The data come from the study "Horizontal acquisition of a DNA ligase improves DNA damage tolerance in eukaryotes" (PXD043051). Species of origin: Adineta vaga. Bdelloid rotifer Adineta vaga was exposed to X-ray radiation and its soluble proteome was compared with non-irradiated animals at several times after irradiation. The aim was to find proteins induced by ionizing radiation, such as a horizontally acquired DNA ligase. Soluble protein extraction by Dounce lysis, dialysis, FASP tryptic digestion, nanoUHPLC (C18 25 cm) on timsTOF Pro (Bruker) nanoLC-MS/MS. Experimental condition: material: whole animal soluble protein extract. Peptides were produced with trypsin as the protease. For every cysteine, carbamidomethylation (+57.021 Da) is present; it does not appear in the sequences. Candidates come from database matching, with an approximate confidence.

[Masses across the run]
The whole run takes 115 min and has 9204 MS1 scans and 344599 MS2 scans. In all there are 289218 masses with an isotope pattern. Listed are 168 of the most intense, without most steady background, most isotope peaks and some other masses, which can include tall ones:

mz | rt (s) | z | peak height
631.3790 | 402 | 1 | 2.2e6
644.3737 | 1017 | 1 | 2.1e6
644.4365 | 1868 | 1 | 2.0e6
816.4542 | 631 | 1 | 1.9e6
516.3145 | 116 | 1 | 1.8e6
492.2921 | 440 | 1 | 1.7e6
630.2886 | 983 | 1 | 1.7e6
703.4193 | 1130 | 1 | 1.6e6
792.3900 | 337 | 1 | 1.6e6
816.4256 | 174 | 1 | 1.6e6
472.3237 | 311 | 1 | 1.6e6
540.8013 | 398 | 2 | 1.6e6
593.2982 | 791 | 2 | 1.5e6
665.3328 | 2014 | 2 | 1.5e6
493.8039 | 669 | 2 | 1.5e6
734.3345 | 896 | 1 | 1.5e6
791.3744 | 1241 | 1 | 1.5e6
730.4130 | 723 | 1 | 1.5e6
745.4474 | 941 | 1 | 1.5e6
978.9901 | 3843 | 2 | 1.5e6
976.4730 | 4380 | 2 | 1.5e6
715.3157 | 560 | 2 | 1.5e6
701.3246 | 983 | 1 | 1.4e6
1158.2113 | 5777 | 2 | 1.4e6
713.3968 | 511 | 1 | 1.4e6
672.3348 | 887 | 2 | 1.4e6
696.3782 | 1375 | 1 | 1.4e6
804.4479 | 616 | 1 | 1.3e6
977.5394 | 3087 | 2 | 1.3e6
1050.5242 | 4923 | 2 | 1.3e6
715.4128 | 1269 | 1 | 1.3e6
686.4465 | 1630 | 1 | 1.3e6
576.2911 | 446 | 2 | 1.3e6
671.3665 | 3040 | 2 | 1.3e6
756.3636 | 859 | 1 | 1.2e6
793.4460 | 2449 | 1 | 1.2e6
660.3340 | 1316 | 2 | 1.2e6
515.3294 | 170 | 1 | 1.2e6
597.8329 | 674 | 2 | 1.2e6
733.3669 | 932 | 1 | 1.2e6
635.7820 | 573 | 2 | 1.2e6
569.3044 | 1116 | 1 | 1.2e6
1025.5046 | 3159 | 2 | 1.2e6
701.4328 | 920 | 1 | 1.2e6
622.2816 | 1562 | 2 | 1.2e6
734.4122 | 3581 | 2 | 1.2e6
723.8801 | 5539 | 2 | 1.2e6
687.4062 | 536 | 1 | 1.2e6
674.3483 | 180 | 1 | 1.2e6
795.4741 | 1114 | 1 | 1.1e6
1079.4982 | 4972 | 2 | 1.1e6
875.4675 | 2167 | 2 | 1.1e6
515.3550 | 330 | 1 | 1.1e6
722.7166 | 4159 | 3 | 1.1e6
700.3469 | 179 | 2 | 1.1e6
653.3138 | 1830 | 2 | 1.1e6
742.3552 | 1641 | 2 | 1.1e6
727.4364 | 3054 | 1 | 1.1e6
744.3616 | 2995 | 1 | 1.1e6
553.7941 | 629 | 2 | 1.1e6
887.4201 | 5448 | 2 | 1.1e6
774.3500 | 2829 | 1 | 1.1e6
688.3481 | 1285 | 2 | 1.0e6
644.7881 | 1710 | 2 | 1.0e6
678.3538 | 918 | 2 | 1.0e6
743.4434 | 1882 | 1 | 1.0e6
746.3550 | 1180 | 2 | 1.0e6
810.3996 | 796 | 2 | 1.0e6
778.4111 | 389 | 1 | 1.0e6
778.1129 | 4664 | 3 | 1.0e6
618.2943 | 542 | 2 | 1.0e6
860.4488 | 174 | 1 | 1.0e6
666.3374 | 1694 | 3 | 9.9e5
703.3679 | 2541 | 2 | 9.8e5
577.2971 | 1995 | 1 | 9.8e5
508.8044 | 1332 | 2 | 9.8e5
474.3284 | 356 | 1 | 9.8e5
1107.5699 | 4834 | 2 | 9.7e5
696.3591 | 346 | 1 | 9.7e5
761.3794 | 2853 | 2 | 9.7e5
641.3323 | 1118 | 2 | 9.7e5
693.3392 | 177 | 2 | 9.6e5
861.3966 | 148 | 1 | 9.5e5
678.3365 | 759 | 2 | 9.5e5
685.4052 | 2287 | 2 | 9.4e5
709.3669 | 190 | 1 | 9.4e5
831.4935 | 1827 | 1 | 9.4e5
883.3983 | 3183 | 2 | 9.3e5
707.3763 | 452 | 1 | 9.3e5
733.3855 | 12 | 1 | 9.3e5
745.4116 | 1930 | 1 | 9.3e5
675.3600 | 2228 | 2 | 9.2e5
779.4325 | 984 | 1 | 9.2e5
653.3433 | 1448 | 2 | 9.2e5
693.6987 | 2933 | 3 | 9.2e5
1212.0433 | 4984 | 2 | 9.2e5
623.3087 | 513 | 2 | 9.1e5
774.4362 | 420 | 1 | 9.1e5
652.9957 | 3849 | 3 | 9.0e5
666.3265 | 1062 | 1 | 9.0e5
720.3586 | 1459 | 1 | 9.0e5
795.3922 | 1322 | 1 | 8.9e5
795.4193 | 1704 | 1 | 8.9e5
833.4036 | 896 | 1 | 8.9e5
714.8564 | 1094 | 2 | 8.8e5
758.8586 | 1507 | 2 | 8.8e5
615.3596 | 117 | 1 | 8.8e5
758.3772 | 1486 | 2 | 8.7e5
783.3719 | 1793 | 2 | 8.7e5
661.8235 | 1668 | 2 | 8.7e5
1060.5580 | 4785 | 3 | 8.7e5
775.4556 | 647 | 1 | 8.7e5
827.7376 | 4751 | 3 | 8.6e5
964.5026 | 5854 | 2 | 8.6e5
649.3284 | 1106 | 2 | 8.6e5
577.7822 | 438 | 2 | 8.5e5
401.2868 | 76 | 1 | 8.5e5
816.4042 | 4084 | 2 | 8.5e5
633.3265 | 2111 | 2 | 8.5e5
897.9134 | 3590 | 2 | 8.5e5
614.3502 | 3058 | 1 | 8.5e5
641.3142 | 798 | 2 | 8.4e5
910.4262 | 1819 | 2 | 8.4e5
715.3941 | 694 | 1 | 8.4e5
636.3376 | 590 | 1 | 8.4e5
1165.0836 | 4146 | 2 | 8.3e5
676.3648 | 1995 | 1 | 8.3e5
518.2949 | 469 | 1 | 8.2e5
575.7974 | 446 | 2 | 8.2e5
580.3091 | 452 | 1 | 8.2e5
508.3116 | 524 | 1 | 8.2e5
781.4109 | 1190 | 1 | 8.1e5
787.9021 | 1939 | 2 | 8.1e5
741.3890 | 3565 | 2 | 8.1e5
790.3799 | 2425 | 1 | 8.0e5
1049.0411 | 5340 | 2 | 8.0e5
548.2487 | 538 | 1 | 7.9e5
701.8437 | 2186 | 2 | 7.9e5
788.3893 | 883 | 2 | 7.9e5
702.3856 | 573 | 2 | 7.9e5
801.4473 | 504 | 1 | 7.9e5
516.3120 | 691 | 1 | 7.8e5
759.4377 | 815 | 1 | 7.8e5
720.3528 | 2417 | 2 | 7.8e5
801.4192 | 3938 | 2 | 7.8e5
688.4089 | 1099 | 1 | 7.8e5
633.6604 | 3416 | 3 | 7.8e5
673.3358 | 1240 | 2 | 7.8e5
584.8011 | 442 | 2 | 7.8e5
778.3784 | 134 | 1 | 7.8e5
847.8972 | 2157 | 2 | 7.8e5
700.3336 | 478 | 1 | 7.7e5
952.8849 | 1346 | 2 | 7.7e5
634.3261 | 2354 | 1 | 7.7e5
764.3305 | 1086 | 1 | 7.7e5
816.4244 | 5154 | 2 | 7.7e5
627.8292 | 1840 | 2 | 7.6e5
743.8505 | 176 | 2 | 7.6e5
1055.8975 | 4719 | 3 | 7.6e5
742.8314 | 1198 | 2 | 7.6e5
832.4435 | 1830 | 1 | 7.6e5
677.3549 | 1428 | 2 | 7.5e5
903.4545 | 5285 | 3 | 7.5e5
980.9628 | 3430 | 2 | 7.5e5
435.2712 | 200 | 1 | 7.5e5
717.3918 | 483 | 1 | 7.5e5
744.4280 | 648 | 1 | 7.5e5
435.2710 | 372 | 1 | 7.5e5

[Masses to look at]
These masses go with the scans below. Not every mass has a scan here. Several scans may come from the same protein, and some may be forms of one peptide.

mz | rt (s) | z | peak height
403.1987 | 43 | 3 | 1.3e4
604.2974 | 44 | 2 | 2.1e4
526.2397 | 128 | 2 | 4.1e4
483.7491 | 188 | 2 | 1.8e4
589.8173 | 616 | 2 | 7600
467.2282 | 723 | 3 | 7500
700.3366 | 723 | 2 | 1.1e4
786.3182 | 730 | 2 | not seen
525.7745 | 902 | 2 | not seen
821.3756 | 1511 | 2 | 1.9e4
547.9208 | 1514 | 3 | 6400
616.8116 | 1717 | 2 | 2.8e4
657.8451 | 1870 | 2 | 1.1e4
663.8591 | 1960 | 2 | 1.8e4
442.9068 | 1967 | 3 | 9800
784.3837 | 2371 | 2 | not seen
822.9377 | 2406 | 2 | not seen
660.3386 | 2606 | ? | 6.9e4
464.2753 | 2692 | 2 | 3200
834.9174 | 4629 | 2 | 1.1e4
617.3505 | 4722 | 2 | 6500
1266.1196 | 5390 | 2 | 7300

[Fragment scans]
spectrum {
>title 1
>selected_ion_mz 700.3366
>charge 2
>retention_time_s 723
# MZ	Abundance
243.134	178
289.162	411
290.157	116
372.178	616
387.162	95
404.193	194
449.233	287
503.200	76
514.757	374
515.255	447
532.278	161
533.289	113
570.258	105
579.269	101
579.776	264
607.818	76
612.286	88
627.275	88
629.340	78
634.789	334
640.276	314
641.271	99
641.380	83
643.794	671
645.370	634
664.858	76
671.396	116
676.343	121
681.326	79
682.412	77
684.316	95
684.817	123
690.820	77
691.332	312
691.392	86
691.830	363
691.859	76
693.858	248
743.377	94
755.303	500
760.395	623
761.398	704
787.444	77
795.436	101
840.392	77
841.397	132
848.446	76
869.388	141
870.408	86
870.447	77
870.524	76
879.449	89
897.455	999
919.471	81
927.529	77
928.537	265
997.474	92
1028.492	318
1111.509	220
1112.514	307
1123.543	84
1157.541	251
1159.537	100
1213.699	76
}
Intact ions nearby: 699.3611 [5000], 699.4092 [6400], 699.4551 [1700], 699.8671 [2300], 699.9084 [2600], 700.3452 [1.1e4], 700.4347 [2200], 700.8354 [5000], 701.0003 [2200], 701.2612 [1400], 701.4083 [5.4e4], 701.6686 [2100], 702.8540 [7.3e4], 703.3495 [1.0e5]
Top hit: IEEMHDLKDNR [99%]
Source protein: Zinc finger protein 830 (XAT740_LOCUS41709, A0A815VZC6, Adineta ricciae)
Peak identities: 243.134 [b2] | 289.162 [y2] | 372.178 [b3] | 387.162 [y3-NH3] | 404.193 [y3] | 449.233 [y7++] | 514.757 [y8++] | 515.255 [y4-NH3] | 532.278 [y4] | 570.258 [y9-H2O++] | 579.269 [y9++] | 612.286 [a5] | 634.789 [y10-H2O++] | 640.276 [b5] | 643.794 [y10++] | 645.370 [y5] | 691.332 [p-H2O++] | 691.830 [p-NH3++] | 743.377 [y6-NH3] | 755.303 [b6] | 760.395 [y6] | 879.449 [y7-H2O] | 897.455 [y7] | 1028.492 [y8] | 1111.509 [b9] | 1157.541 [y9]

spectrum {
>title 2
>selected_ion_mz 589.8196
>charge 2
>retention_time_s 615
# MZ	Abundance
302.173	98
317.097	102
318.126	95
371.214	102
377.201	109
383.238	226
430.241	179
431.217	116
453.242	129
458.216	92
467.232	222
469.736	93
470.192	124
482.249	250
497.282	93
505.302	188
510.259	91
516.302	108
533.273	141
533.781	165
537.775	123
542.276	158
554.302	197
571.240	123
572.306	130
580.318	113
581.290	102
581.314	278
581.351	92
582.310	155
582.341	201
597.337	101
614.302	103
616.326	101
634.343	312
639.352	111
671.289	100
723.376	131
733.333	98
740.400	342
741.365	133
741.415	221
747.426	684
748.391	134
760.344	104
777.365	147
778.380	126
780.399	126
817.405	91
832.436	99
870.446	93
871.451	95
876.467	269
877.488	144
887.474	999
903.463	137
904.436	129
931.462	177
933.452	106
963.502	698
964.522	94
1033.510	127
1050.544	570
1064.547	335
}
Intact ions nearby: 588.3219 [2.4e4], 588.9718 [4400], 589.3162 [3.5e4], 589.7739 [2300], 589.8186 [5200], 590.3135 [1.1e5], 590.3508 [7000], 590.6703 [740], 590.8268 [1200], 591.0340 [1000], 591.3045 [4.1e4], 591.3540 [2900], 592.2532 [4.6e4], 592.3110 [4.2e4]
Top hit: KYFSVGNHVK [95%]
Source protein: Transcription elongation factor SPT5 (QVE165_LOCUS9555, A0A813ZS59, Adineta steineri)
Peak identities: 383.238 [y3] | 467.232 [b8++] | 497.282 [y4] | 554.302 [y5] | 581.314 [p-NH3++] | 723.376 [y7-NH3] | 740.400 [y7] | 778.380 [b7-H2O] | 870.446 [y8-NH3] | 871.451 [y8-NH3 isotope] | 887.474 [y8] | 933.452 [b8] | 1033.510 [y9-NH3] | 1050.544 [y9]

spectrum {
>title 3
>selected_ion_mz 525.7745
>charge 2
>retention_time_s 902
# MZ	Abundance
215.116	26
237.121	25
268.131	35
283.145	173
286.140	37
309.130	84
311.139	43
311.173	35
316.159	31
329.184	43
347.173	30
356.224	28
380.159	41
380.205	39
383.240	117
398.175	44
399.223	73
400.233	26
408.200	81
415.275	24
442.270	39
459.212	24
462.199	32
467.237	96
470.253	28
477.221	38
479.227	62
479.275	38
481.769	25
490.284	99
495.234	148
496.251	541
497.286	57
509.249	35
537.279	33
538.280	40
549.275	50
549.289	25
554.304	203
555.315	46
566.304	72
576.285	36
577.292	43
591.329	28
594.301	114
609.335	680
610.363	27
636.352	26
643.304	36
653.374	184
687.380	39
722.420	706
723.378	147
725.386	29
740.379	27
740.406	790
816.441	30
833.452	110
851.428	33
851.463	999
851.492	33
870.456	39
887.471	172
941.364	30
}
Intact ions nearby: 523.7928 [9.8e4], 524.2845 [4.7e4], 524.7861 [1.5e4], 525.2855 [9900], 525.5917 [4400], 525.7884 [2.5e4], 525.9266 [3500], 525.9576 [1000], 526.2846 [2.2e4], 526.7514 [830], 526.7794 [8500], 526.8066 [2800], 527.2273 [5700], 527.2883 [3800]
Compared with scan 2, this peptide measures about 128.09 Da lighter. Recurring here: that scan's y3, y4, y5, y7 and y8.
Top hit: YFSVGNHVK [99%]
Source protein: Transcription elongation factor SPT5 (QVE165_LOCUS9555, A0A813ZS59, Adineta steineri)
Peak identities: 283.145 [a2] | 309.130 [internal GNH] | 311.139 [b2] | 380.159 [b3-H2O] | 383.240 [y3] | 398.175 [b3] | 408.200 [internal VGNH] | 479.227 [b4-H2O] | 479.275 [y4-H2O] | 497.286 [y4] | 537.279 [y5-NH3] | 554.304 [y5] | 636.352 [y6-NH3] | 653.374 [y6] | 723.378 [y7-NH3] | 740.406 [y7] | 870.456 [y8-NH3] | 887.471 [y8]

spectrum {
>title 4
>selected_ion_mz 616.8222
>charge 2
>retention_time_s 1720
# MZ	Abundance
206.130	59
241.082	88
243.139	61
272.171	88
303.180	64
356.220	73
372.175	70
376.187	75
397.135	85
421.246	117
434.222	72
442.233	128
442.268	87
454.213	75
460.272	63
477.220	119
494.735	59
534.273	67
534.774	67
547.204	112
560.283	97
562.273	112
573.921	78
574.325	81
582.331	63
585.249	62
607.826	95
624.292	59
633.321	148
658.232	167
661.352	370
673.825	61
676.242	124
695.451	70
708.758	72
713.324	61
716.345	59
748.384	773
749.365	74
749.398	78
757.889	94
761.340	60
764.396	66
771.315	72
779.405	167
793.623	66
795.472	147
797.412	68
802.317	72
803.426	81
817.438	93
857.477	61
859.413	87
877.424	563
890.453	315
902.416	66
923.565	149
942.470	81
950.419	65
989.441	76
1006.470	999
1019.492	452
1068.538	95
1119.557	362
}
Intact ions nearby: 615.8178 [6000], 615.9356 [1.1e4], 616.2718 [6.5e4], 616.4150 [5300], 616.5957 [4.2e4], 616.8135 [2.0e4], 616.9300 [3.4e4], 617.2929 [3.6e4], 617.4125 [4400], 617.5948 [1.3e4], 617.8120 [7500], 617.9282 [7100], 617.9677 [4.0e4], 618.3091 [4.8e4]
Top hit: ILEESSNEIAK [90%]; else ILEESSNELAK [10%]
Source protein: Uncharacterized protein (EDS130_LOCUS34220, A0A815IUD4, Adineta ricciae)
Peak identities (best match): 356.220 [b3] | 372.175 [internal LEE] | 442.268 [y4-H2O] | 460.272 [y4] | 494.735 [y9-H2O++] | 560.283 [y10++] | 574.325 [y5] | 607.826 [p-H2O++] | 661.352 [y6] | 748.384 [y7] | 859.413 [y8-H2O] | 877.424 [y8] | 902.416 [b8] | 989.441 [y9-NH3] | 1006.470 [y9] | 1068.538 [b10-H2O] | 1119.557 [y10]

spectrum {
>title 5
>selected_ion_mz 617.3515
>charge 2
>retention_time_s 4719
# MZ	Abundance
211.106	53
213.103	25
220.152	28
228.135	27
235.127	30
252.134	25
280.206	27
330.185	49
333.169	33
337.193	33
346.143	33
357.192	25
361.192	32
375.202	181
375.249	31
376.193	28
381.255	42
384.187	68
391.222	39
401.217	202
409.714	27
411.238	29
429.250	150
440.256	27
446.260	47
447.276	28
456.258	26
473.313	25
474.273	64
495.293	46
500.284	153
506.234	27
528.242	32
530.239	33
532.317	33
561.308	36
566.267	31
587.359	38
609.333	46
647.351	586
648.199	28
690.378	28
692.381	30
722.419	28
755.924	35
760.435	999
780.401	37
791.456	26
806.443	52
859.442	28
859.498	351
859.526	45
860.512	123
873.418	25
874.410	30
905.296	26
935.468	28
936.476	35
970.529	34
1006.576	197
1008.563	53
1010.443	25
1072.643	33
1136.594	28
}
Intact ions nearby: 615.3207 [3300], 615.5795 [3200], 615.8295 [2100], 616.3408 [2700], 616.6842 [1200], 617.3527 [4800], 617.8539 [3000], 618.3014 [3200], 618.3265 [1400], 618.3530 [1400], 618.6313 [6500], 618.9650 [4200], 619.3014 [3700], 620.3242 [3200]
Top hit: LNFVLFVPER [99%]
Source protein: Uncharacterized protein (EDS130_LOCUS34220, A0A815IUD4, Adineta ricciae)
Peak identities: 211.106 [b2-NH3] | 228.135 [b2] | 357.192 [b3-H2O] | 375.202 [b3] | 384.187 [y3-NH3] | 401.217 [y3] | 456.258 [b4-H2O] | 474.273 [b4] | 500.284 [y4] | 587.359 [b5] | 647.351 [y5] | 760.435 [y6] | 859.498 [y7] | 1006.576 [y8]

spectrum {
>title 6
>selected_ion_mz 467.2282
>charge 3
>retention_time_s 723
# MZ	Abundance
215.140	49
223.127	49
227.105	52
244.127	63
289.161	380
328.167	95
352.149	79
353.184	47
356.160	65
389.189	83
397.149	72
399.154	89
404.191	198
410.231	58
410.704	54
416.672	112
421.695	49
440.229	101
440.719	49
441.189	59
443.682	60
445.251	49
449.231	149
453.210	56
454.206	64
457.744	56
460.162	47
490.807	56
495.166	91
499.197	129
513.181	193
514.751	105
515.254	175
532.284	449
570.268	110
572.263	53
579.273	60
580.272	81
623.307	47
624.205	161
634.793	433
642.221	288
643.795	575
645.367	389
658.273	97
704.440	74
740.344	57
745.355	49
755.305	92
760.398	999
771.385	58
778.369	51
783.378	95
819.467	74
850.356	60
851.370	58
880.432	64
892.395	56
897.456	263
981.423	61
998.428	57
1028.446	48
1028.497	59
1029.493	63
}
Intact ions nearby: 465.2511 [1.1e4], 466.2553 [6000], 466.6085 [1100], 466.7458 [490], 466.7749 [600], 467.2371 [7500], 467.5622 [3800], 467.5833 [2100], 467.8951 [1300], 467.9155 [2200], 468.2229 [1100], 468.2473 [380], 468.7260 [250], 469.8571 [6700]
The same neutral mass as scan 1, at another charge and at about the same time. Recurring here: scan 1's y5, y6, y7, y7++, y8, y8++, y9++ and y10++.
Top hit: IEEMHDLKDNR [99%]
Source protein: Zinc finger protein 830 (XAT740_LOCUS41709, A0A815VZC6, Adineta ricciae)
Peak identities: 215.140 [a2] | 244.127 [internal KD] | 289.161 [y2] | 404.191 [y3] | 440.229 [y7-H2O++] | 440.719 [y7-NH3++] | 449.231 [y7++] | 514.751 [y8++] | 515.254 [y4-NH3] | 532.284 [y4] | 570.268 [y9-H2O++] | 579.273 [y9++] | 634.793 [y10-H2O++] | 643.795 [y10++] | 645.367 [y5] | 755.305 [b6] | 760.398 [y6] | 880.432 [y7-NH3] | 897.456 [y7] | 1028.497 [y8] | 1029.493 [y8 isotope]

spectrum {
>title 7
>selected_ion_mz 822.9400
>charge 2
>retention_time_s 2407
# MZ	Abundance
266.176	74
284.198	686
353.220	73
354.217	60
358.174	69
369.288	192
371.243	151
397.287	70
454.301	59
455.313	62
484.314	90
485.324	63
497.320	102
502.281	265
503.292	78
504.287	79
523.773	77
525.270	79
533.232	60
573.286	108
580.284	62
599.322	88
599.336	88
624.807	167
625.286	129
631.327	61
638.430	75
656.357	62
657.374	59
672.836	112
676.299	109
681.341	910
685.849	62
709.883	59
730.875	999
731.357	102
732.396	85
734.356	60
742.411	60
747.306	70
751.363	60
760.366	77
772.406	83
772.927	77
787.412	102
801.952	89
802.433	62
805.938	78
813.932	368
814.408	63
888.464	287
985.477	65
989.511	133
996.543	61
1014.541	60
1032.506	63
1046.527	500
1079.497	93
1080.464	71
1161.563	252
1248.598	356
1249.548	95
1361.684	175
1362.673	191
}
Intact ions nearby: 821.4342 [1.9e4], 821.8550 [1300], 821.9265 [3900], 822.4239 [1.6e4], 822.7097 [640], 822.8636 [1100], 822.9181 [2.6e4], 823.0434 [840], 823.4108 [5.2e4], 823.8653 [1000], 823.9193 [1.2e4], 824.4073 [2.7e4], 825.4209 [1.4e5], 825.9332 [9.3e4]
Top hit: none found

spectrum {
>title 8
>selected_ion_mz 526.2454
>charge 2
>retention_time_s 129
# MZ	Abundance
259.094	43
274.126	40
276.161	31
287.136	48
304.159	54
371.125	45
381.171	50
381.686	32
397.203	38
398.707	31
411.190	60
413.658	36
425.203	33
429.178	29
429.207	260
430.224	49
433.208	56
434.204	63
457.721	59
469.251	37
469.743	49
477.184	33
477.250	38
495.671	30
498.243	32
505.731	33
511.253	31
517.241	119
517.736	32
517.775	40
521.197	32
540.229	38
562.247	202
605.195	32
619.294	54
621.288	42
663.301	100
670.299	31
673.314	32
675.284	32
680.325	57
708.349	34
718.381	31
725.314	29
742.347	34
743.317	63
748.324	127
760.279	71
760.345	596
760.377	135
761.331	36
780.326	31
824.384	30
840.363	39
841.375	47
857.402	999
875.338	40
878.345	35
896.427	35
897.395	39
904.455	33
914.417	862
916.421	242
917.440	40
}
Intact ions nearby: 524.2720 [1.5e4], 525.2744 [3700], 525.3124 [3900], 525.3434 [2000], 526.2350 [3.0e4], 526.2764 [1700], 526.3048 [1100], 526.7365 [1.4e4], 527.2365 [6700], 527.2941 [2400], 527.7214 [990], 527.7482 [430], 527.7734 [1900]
Top hit: HGPPTEEER [99%]
Source protein: Uncharacterized protein (JYZ213_LOCUS39348, A0A815MNG4, Adineta steineri)
Peak identities: 259.094 [internal EE] | 274.126 [b3-H2O] | 287.136 [y2-NH3] | 304.159 [y2] | 425.203 [internal PPTE] | 429.207 [y7++] | 433.208 [y3] | 457.721 [y8++] | 517.241 [p-H2O++] | 517.736 [p-NH3++] | 562.247 [y4] | 619.294 [b6] | 663.301 [y5] | 742.347 [y6-H2O] | 743.317 [y6-NH3] | 748.324 [b7] | 760.345 [y6] | 840.363 [y7-NH3] | 857.402 [y7] | 896.427 [y8-H2O] | 897.395 [y8-NH3] | 914.417 [y8]

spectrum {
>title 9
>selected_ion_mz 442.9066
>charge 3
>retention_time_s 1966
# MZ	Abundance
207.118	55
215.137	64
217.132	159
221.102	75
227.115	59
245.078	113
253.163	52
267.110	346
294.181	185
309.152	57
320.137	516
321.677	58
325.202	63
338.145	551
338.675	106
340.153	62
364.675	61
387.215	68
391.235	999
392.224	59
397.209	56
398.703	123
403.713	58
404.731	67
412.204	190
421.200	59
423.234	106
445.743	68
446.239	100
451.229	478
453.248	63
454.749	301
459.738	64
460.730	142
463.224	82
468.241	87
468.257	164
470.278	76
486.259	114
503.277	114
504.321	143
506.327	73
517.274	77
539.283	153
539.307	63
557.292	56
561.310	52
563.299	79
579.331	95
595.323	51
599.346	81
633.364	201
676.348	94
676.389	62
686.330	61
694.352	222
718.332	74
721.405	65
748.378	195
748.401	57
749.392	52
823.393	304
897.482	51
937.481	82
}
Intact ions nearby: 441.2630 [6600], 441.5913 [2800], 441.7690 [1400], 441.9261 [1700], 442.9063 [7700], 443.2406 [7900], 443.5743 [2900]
Top hit: HEALKDEIPFK [99%]
Source protein: Transcription elongation factor SPT5 (QVE165_LOCUS9555, A0A813ZS59, Adineta steineri)
Peak identities: 245.078 [internal DE] | 267.110 [b2] | 294.181 [y2] | 320.137 [b3-H2O] | 338.145 [b3] | 338.675 [b6-H2O++] | 391.235 [y3] | 412.204 [b7++] | 423.234 [a4] | 451.229 [b4] | 459.738 [b8-H2O++] | 486.259 [internal LKDE] | 504.321 [y4] | 517.274 [b9++] | 561.310 [b5-H2O] | 579.331 [b5] | 595.323 [y10++] | 633.364 [y5] | 676.348 [b6-H2O] | 694.352 [b6] | 748.378 [y6] | 823.393 [b7]

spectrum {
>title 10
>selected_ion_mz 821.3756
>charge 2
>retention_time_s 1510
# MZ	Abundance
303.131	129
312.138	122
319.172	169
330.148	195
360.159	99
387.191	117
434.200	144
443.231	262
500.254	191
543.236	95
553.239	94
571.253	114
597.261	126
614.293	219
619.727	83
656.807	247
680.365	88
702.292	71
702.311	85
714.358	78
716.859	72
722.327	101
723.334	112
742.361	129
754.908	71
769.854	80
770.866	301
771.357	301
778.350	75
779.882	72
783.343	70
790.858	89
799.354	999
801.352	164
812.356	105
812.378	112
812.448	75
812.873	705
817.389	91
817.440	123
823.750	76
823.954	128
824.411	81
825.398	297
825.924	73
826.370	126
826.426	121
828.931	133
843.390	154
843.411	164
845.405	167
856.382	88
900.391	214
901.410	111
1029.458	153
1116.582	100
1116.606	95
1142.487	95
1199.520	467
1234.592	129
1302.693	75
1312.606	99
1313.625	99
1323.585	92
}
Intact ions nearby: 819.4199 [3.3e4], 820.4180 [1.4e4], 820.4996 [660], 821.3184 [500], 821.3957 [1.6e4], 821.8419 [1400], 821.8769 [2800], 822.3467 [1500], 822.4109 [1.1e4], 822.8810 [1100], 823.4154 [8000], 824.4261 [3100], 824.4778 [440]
Top hit: TPMIGNQTPMHDGSR [99%]
Source protein: Transcription elongation factor SPT5 (QVE165_LOCUS9555, A0A813ZS59, Adineta steineri)
Peak identities: 312.138 [b3-H2O] | 319.172 [y3] | 330.148 [b3] | 434.200 [y4] | 443.231 [b4] | 500.254 [b5] | 553.239 [y5-H2O] | 571.253 [y5] | 597.261 [b6-NH3] | 614.293 [b6] | 656.807 [y12++] | 702.292 [y6] | 714.358 [a7] | 722.327 [y13++] | 742.361 [b7] | 770.866 [y14++] | 799.354 [y7] | 812.378 [p-H2O++] | 812.873 [p-NH3++] | 825.398 [b8-H2O] | 826.370 [b8-NH3] | 843.411 [b8] | 900.391 [y8] | 1142.487 [y10] | 1199.520 [y11] | 1312.606 [y12] | 1323.585 [b12]

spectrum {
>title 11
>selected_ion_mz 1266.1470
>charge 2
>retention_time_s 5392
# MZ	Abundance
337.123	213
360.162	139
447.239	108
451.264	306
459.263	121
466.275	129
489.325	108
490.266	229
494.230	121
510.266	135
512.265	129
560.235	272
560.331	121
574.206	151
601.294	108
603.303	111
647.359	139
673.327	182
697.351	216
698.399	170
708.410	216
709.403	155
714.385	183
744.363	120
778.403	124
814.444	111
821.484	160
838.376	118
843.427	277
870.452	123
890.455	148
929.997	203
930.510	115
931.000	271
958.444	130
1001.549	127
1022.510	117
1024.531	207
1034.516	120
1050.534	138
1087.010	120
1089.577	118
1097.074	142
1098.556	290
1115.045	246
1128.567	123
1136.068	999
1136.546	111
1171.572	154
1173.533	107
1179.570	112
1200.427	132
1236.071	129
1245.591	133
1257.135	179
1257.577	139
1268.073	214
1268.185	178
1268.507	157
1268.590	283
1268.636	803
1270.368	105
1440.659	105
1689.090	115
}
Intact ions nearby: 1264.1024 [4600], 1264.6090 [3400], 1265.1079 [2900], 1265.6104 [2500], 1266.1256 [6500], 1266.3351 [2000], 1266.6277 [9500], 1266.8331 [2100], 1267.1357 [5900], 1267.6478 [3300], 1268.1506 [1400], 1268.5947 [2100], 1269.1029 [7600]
Top hit: no peptide assigned

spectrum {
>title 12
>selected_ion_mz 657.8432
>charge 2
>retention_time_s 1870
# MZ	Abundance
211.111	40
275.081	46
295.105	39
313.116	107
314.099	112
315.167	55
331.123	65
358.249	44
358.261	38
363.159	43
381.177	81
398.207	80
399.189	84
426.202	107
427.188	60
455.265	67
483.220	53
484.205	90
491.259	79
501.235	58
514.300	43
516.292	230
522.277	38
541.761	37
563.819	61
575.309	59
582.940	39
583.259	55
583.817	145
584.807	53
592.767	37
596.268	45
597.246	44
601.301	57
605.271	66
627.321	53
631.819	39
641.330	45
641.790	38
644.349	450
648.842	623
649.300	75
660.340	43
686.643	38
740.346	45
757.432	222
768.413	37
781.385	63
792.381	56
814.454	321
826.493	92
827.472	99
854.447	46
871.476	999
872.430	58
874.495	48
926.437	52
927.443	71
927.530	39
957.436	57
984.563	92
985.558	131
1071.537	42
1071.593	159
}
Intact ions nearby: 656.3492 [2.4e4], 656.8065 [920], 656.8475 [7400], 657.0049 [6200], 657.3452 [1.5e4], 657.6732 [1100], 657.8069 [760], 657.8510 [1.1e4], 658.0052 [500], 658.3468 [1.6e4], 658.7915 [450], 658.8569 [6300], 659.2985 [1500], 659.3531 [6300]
Top hit: QDSIGGLQVQNR [99%]
Source protein: Fe2OG dioxygenase domain-containing protein (EDS130_LOCUS30093, A0A815ZNG1, Adineta ricciae)
Peak identities: 313.116 [b3-H2O] | 314.099 [b3-NH3] | 315.167 [internal SIGG] | 331.123 [b3] | 426.202 [b4-H2O] | 427.188 [b4-NH3] | 483.220 [b5-H2O] | 484.205 [b5-NH3] | 501.235 [b5] | 516.292 [y4] | 584.807 [y11-H2O++] | 627.321 [y5-NH3] | 644.349 [y5] | 648.842 [p-H2O++] | 757.432 [y6] | 781.385 [b8-H2O] | 814.454 [y7] | 854.447 [y8-NH3] | 871.476 [y8] | 984.563 [y9] | 1071.593 [y10]

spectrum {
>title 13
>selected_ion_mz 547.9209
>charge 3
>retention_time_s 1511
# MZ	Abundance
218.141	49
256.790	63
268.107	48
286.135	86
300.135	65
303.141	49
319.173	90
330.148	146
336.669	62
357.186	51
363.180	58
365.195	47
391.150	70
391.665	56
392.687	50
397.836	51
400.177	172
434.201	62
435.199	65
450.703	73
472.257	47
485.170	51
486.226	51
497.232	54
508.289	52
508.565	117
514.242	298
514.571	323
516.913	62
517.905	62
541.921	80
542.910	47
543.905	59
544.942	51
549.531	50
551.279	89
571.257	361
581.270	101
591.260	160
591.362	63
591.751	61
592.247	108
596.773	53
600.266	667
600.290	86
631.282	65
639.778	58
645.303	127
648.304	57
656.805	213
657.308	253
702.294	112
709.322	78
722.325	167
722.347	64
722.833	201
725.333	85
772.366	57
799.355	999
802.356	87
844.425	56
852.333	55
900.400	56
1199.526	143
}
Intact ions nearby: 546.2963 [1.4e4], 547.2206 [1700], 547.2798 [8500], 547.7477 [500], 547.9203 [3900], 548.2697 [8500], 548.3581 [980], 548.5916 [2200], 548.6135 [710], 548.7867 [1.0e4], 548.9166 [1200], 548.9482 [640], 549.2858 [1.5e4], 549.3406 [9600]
Same neutral mass as scan 10, in a different charge state and at about the same time. The peaks in common include scan 10's y4, y5, y6, y7, y8, y11, y12++ and y13++.
Top hit: TPMIGNQTPMHDGSR [99%]
Source protein: Transcription elongation factor SPT5 (QVE165_LOCUS9555, A0A813ZS59, Adineta steineri)
Peak identities: 286.135 [y5++] | 319.173 [y3] | 330.148 [b3] | 391.665 [y7-NH3++] | 400.177 [y7++] | 434.201 [y4] | 450.703 [y8++] | 541.921 [p-H2O+++] | 571.257 [y5] | 591.260 [y11-H2O++] | 591.751 [y11-NH3++] | 600.266 [y11++] | 648.304 [y12-NH3++] | 656.805 [y12++] | 657.308 [y12++ isotope] | 702.294 [y6] | 722.325 [y13++] | 722.833 [y13++ isotope] | 725.333 [b7-NH3] | 799.355 [y7] | 900.400 [y8] | 1199.526 [y11]

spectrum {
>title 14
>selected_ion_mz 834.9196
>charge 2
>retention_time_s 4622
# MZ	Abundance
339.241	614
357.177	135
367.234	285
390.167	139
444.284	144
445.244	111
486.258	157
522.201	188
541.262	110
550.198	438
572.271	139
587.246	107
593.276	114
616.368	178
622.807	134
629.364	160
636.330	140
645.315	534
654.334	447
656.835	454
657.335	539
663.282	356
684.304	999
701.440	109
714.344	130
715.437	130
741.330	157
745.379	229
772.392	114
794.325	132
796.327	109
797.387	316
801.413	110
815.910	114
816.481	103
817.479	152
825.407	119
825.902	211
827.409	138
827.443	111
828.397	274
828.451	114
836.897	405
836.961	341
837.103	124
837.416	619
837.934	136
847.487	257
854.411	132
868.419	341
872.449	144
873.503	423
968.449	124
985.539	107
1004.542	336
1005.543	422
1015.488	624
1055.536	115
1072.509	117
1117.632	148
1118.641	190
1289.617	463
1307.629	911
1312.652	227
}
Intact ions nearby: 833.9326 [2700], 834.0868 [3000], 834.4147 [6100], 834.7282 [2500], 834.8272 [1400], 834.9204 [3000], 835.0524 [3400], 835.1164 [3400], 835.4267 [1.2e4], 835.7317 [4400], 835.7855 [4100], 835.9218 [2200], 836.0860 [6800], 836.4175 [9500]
Top hit: no confident match

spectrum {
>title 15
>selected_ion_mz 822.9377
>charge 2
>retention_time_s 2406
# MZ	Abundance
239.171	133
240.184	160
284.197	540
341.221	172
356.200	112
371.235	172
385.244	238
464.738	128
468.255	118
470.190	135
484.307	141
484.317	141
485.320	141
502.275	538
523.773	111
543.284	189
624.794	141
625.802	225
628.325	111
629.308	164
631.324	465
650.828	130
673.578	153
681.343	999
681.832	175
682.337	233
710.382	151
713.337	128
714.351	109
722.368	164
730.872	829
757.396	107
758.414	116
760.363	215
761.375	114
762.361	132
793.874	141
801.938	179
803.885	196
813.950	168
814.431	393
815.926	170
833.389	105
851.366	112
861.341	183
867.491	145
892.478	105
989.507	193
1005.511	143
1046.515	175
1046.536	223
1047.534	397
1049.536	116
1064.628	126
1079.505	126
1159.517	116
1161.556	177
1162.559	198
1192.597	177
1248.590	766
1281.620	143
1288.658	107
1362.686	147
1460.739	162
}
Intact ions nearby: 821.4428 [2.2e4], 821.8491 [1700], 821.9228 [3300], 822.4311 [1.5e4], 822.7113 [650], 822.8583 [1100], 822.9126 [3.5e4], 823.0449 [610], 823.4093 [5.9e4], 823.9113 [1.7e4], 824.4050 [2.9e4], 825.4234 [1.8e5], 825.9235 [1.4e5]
Top hit: no confident match

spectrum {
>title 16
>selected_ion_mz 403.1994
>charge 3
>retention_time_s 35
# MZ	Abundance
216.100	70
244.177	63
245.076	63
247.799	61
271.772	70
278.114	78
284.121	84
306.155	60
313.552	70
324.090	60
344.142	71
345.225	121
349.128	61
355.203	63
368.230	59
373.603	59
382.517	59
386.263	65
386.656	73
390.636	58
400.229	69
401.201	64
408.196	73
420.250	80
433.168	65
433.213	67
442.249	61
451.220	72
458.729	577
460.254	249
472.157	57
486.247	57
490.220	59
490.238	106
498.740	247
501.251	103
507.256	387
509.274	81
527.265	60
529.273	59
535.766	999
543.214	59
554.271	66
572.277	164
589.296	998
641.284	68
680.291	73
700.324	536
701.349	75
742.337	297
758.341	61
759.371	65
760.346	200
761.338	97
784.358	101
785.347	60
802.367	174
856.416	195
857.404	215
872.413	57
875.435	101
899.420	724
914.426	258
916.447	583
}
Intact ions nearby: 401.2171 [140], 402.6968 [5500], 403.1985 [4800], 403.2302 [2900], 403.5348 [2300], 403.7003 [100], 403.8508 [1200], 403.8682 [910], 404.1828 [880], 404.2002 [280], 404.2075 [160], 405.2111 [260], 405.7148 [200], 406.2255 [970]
Relative to scan 8, the neutral mass is about 156.10 Da heavier. Shifted by that mass, divided by the ion's charge: that scan's y2 to 460.254 (y3 here), y3 to 589.296 (y4 here), y6 to 916.447 (y7 here), y7++ to 507.256 (y8++ here), y8++ to 535.766 (y9++ here).
Top hit: HGPPTEEERR [99%]
Source protein: Uncharacterized protein (JYZ213_LOCUS39348, A0A815MNG4, Adineta steineri)
Peak identities: 306.155 [y7+++] | 401.201 [y6-H2O++] | 442.249 [y3-H2O] | 458.729 [y7++] | 460.254 [y3] | 490.238 [b5] | 498.740 [y8-NH3++] | 507.256 [y8++] | 535.766 [y9++] | 572.277 [y4-NH3] | 589.296 [y4] | 700.324 [y5-H2O] | 742.337 [internal PTEEER] | 802.367 [y6-NH3] | 899.420 [y7-NH3] | 916.447 [y7]

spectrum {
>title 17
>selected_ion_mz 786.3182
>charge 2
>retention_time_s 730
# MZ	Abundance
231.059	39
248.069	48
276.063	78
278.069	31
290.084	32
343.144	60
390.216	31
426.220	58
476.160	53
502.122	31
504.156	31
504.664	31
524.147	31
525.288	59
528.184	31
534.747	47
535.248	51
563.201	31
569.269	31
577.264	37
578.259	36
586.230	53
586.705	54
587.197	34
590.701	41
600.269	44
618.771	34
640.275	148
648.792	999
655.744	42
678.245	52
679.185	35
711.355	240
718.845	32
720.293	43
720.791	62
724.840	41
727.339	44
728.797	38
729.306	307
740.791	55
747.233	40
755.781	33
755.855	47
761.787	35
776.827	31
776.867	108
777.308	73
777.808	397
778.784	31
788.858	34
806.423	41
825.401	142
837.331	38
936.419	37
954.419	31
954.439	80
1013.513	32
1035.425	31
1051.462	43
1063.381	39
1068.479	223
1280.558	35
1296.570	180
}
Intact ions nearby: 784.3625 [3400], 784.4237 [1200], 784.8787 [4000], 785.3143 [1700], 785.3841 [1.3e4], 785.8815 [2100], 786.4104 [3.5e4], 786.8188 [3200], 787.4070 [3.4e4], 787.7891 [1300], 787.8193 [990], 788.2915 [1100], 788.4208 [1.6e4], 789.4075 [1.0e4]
Top hit: DCPMNENGEVNHR [99%]
Source protein: Putative hydroxypyruvate isomerase (EDS130_LOCUS5365, A0A813TPR2, Adineta ricciae)
Peak identities: 248.069 [a2] | 276.063 [b2] | 343.144 [internal PMN] | 426.220 [y3] | 476.160 [a4] | 504.156 [b4] | 525.288 [y4] | 534.747 [y9++] | 535.248 [y9++ isotope] | 586.230 [internal PMNEN] | 600.269 [y10++] | 640.275 [y11-NH3++] | 648.792 [y11++] | 711.355 [y6] | 720.293 [y12-NH3++] | 720.791 [y12-NH3++ isotope] | 728.797 [y12++] | 747.233 [b6] | 777.308 [p-H2O++] | 777.808 [p-NH3++] | 825.401 [y7] | 936.419 [y8-H2O] | 954.439 [y8] | 1051.462 [y9-NH3] | 1068.479 [y9] | 1296.570 [y11]

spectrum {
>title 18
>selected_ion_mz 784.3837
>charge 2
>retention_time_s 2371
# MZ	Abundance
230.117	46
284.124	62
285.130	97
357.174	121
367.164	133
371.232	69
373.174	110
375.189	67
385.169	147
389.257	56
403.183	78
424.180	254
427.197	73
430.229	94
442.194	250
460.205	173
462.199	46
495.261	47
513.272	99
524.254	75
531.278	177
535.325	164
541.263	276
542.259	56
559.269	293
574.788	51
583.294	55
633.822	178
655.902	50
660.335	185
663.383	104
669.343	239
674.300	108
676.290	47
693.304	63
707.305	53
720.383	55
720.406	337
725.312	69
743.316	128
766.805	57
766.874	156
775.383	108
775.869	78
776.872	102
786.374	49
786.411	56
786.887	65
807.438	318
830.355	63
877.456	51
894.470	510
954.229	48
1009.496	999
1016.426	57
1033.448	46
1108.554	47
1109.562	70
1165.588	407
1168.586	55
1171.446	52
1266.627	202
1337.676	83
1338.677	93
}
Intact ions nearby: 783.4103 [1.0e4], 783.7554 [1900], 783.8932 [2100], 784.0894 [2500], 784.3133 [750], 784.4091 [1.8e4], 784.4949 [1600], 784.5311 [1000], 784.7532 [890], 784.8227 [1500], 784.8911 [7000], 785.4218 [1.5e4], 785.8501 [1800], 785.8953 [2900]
Top hit: ETATGVDSSGQFQLK [99%]
Source protein: Transcription elongation factor SPT5 (QVE165_LOCUS9555, A0A813ZS59, Adineta steineri)
Peak identities: 284.124 [b3-H2O] | 371.232 [y3-NH3] | 373.174 [internal TGVD] | 375.189 [a4] | 385.169 [b4-H2O] | 403.183 [b4] | 442.194 [b5-H2O] | 460.205 [b5] | 531.278 [a6] | 535.325 [y4] | 541.263 [b6-H2O] | 559.269 [b6] | 574.788 [y11-NH3++] | 583.294 [y11++] | 633.822 [y12++] | 660.335 [y13-H2O++] | 663.383 [y5] | 669.343 [y13++] | 674.300 [b7] | 720.406 [y6] | 743.316 [b8-H2O] | 775.383 [p-H2O++] | 775.869 [p-NH3++] | 807.438 [y7] | 830.355 [b9-H2O] | 894.470 [y8] | 1009.496 [y9] | 1016.426 [b11-NH3] | 1033.448 [b11] | 1108.554 [y10] | 1165.588 [y11] | 1266.627 [y12] | 1337.676 [y13] | 1338.677 [y13 isotope]

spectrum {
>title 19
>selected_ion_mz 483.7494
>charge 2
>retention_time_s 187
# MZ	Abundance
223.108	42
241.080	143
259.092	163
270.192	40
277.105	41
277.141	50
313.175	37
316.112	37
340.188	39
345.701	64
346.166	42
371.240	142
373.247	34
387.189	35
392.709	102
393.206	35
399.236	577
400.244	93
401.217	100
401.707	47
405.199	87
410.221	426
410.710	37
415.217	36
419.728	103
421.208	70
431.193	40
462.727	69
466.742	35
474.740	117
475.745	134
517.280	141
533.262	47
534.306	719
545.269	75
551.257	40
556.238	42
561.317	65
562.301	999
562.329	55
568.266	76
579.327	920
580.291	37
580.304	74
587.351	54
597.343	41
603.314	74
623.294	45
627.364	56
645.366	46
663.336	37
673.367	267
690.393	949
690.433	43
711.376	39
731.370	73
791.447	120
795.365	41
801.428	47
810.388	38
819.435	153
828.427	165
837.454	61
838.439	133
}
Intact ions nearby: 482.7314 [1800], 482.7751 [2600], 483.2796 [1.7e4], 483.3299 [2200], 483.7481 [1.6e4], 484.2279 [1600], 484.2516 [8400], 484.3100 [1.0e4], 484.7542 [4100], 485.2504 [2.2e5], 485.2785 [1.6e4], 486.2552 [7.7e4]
Top hit: no reliable match

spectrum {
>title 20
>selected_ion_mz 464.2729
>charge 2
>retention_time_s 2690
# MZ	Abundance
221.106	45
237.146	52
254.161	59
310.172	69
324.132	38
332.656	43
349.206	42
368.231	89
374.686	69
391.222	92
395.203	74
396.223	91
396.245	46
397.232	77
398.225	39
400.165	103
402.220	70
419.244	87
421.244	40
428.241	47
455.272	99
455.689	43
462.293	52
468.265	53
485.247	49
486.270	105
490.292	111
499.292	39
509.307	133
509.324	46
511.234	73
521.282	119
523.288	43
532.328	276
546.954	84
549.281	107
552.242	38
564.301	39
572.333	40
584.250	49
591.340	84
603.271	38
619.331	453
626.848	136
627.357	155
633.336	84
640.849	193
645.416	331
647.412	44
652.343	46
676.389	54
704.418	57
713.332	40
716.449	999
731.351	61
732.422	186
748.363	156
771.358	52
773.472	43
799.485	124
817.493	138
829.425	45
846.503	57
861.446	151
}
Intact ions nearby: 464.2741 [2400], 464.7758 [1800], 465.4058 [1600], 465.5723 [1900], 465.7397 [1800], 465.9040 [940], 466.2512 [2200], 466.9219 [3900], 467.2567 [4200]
Top hit: QT[Dehydrated]ALLLMR [90%]
Source protein: Transcription elongation factor SPT5 (QVE165_LOCUS9555, A0A813ZS59, Adineta steineri)
Peak identities: 368.231 [a4] | 396.223 [b4] | 402.220 [y3-NH3] | 419.244 [y3] | 455.272 [p-H2O++] | 509.307 [b5] | 532.328 [y4] | 645.416 [y5] | 716.449 [y6] | 799.485 [y7]

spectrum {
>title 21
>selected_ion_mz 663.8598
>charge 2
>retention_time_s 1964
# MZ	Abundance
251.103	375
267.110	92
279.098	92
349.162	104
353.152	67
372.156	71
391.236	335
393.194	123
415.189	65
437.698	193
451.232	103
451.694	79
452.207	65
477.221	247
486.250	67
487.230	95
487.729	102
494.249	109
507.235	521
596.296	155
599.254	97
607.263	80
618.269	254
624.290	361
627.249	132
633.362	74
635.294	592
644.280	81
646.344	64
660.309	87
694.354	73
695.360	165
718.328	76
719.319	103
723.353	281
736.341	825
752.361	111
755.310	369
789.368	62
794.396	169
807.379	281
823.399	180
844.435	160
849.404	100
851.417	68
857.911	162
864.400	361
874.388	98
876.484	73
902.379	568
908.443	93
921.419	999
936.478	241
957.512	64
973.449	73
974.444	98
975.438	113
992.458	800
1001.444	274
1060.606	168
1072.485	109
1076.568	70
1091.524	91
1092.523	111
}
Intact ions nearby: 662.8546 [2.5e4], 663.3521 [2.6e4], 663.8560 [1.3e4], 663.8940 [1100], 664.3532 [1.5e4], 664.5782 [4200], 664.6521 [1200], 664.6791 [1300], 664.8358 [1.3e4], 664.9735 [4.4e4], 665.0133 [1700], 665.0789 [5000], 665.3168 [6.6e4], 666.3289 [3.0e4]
Same neutral mass as scan 9, at another charge and at about the same time. Recurring here: scan 9's b2, b4, b6, b7, y3 and y5.
Top hit: HEALKDEIPFK [90%]
Source protein: Transcription elongation factor SPT5 (QVE165_LOCUS9555, A0A813ZS59, Adineta steineri)
Peak identities: 267.110 [b2] | 391.236 [y3] | 451.232 [b4] | 633.362 [y5] | 694.354 [b6] | 823.399 [b7] | 876.484 [y7] | 936.478 [b8] | 1060.606 [y9]

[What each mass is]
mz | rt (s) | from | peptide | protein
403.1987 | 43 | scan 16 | HGPPTEEERR | Uncharacterized protein (A0A815MNG4)
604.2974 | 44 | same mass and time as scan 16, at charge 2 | HGPPTEEERR | Uncharacterized protein (A0A815MNG4)
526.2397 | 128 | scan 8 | HGPPTEEER | Uncharacterized protein (A0A815MNG4)
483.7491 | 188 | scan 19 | unknown | -
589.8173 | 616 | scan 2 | KYFSVGNHVK | Transcription elongation factor SPT5 (A0A813ZS59)
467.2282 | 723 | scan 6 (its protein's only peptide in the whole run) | IEEMHDLKDNR | Zinc finger protein 830 (A0A815VZC6) (rests on one peptide)
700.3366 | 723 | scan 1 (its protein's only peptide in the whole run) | IEEMHDLKDNR | Zinc finger protein 830 (A0A815VZC6) (rests on one peptide)
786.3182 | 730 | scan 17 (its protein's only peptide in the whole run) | DCPMNENGEVNHR | Putative hydroxypyruvate isomerase (A0A813TPR2) (rests on one peptide)
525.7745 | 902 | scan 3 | YFSVGNHVK | Transcription elongation factor SPT5 (A0A813ZS59)
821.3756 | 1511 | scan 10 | TPMIGNQTPMHDGSR | Transcription elongation factor SPT5 (A0A813ZS59)
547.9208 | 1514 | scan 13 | TPMIGNQTPMHDGSR | Transcription elongation factor SPT5 (A0A813ZS59)
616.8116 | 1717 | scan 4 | ILEESSNEIAK | Uncharacterized protein (A0A815IUD4)
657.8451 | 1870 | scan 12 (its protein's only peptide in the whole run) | QDSIGGLQVQNR | Fe2OG dioxygenase domain-containing protein (A0A815ZNG1) (rests on one peptide)
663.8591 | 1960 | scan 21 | HEALKDEIPFK | Transcription elongation factor SPT5 (A0A813ZS59)
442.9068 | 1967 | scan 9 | HEALKDEIPFK | Transcription elongation factor SPT5 (A0A813ZS59)
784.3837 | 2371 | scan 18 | ETATGVDSSGQFQLK | Transcription elongation factor SPT5 (A0A813ZS59)
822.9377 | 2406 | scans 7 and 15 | unknown | -
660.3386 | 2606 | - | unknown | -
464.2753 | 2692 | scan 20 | QT[Dehydrated]ALLLMR | Transcription elongation factor SPT5 (A0A813ZS59)
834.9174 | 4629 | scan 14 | unknown | -
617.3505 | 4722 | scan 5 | LNFVLFVPER | Uncharacterized protein (A0A815IUD4)
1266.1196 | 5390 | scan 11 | unknown | -

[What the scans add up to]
- Scans 2, 3, 9, 10, 13, 18, 20 and 21: 6 peptides of Transcription elongation factor SPT5 (QVE165_LOCUS9555, A0A813ZS59, Adineta steineri). These scans cover residues 186-193, 463-473, 479-488, 532-546 and 818-832 of its 1456 residues.
- Scans 4 and 5: 2 peptides of Uncharacterized protein (EDS130_LOCUS34220, A0A815IUD4, Adineta ricciae). These scans cover residues 46-56 and 90-99 of its 173 residues.
- Scans 8 and 16: 2 peptides of Uncharacterized protein (JYZ213_LOCUS39348, A0A815MNG4, Adineta steineri). These scans cover residues 22-31 of its 186 residues.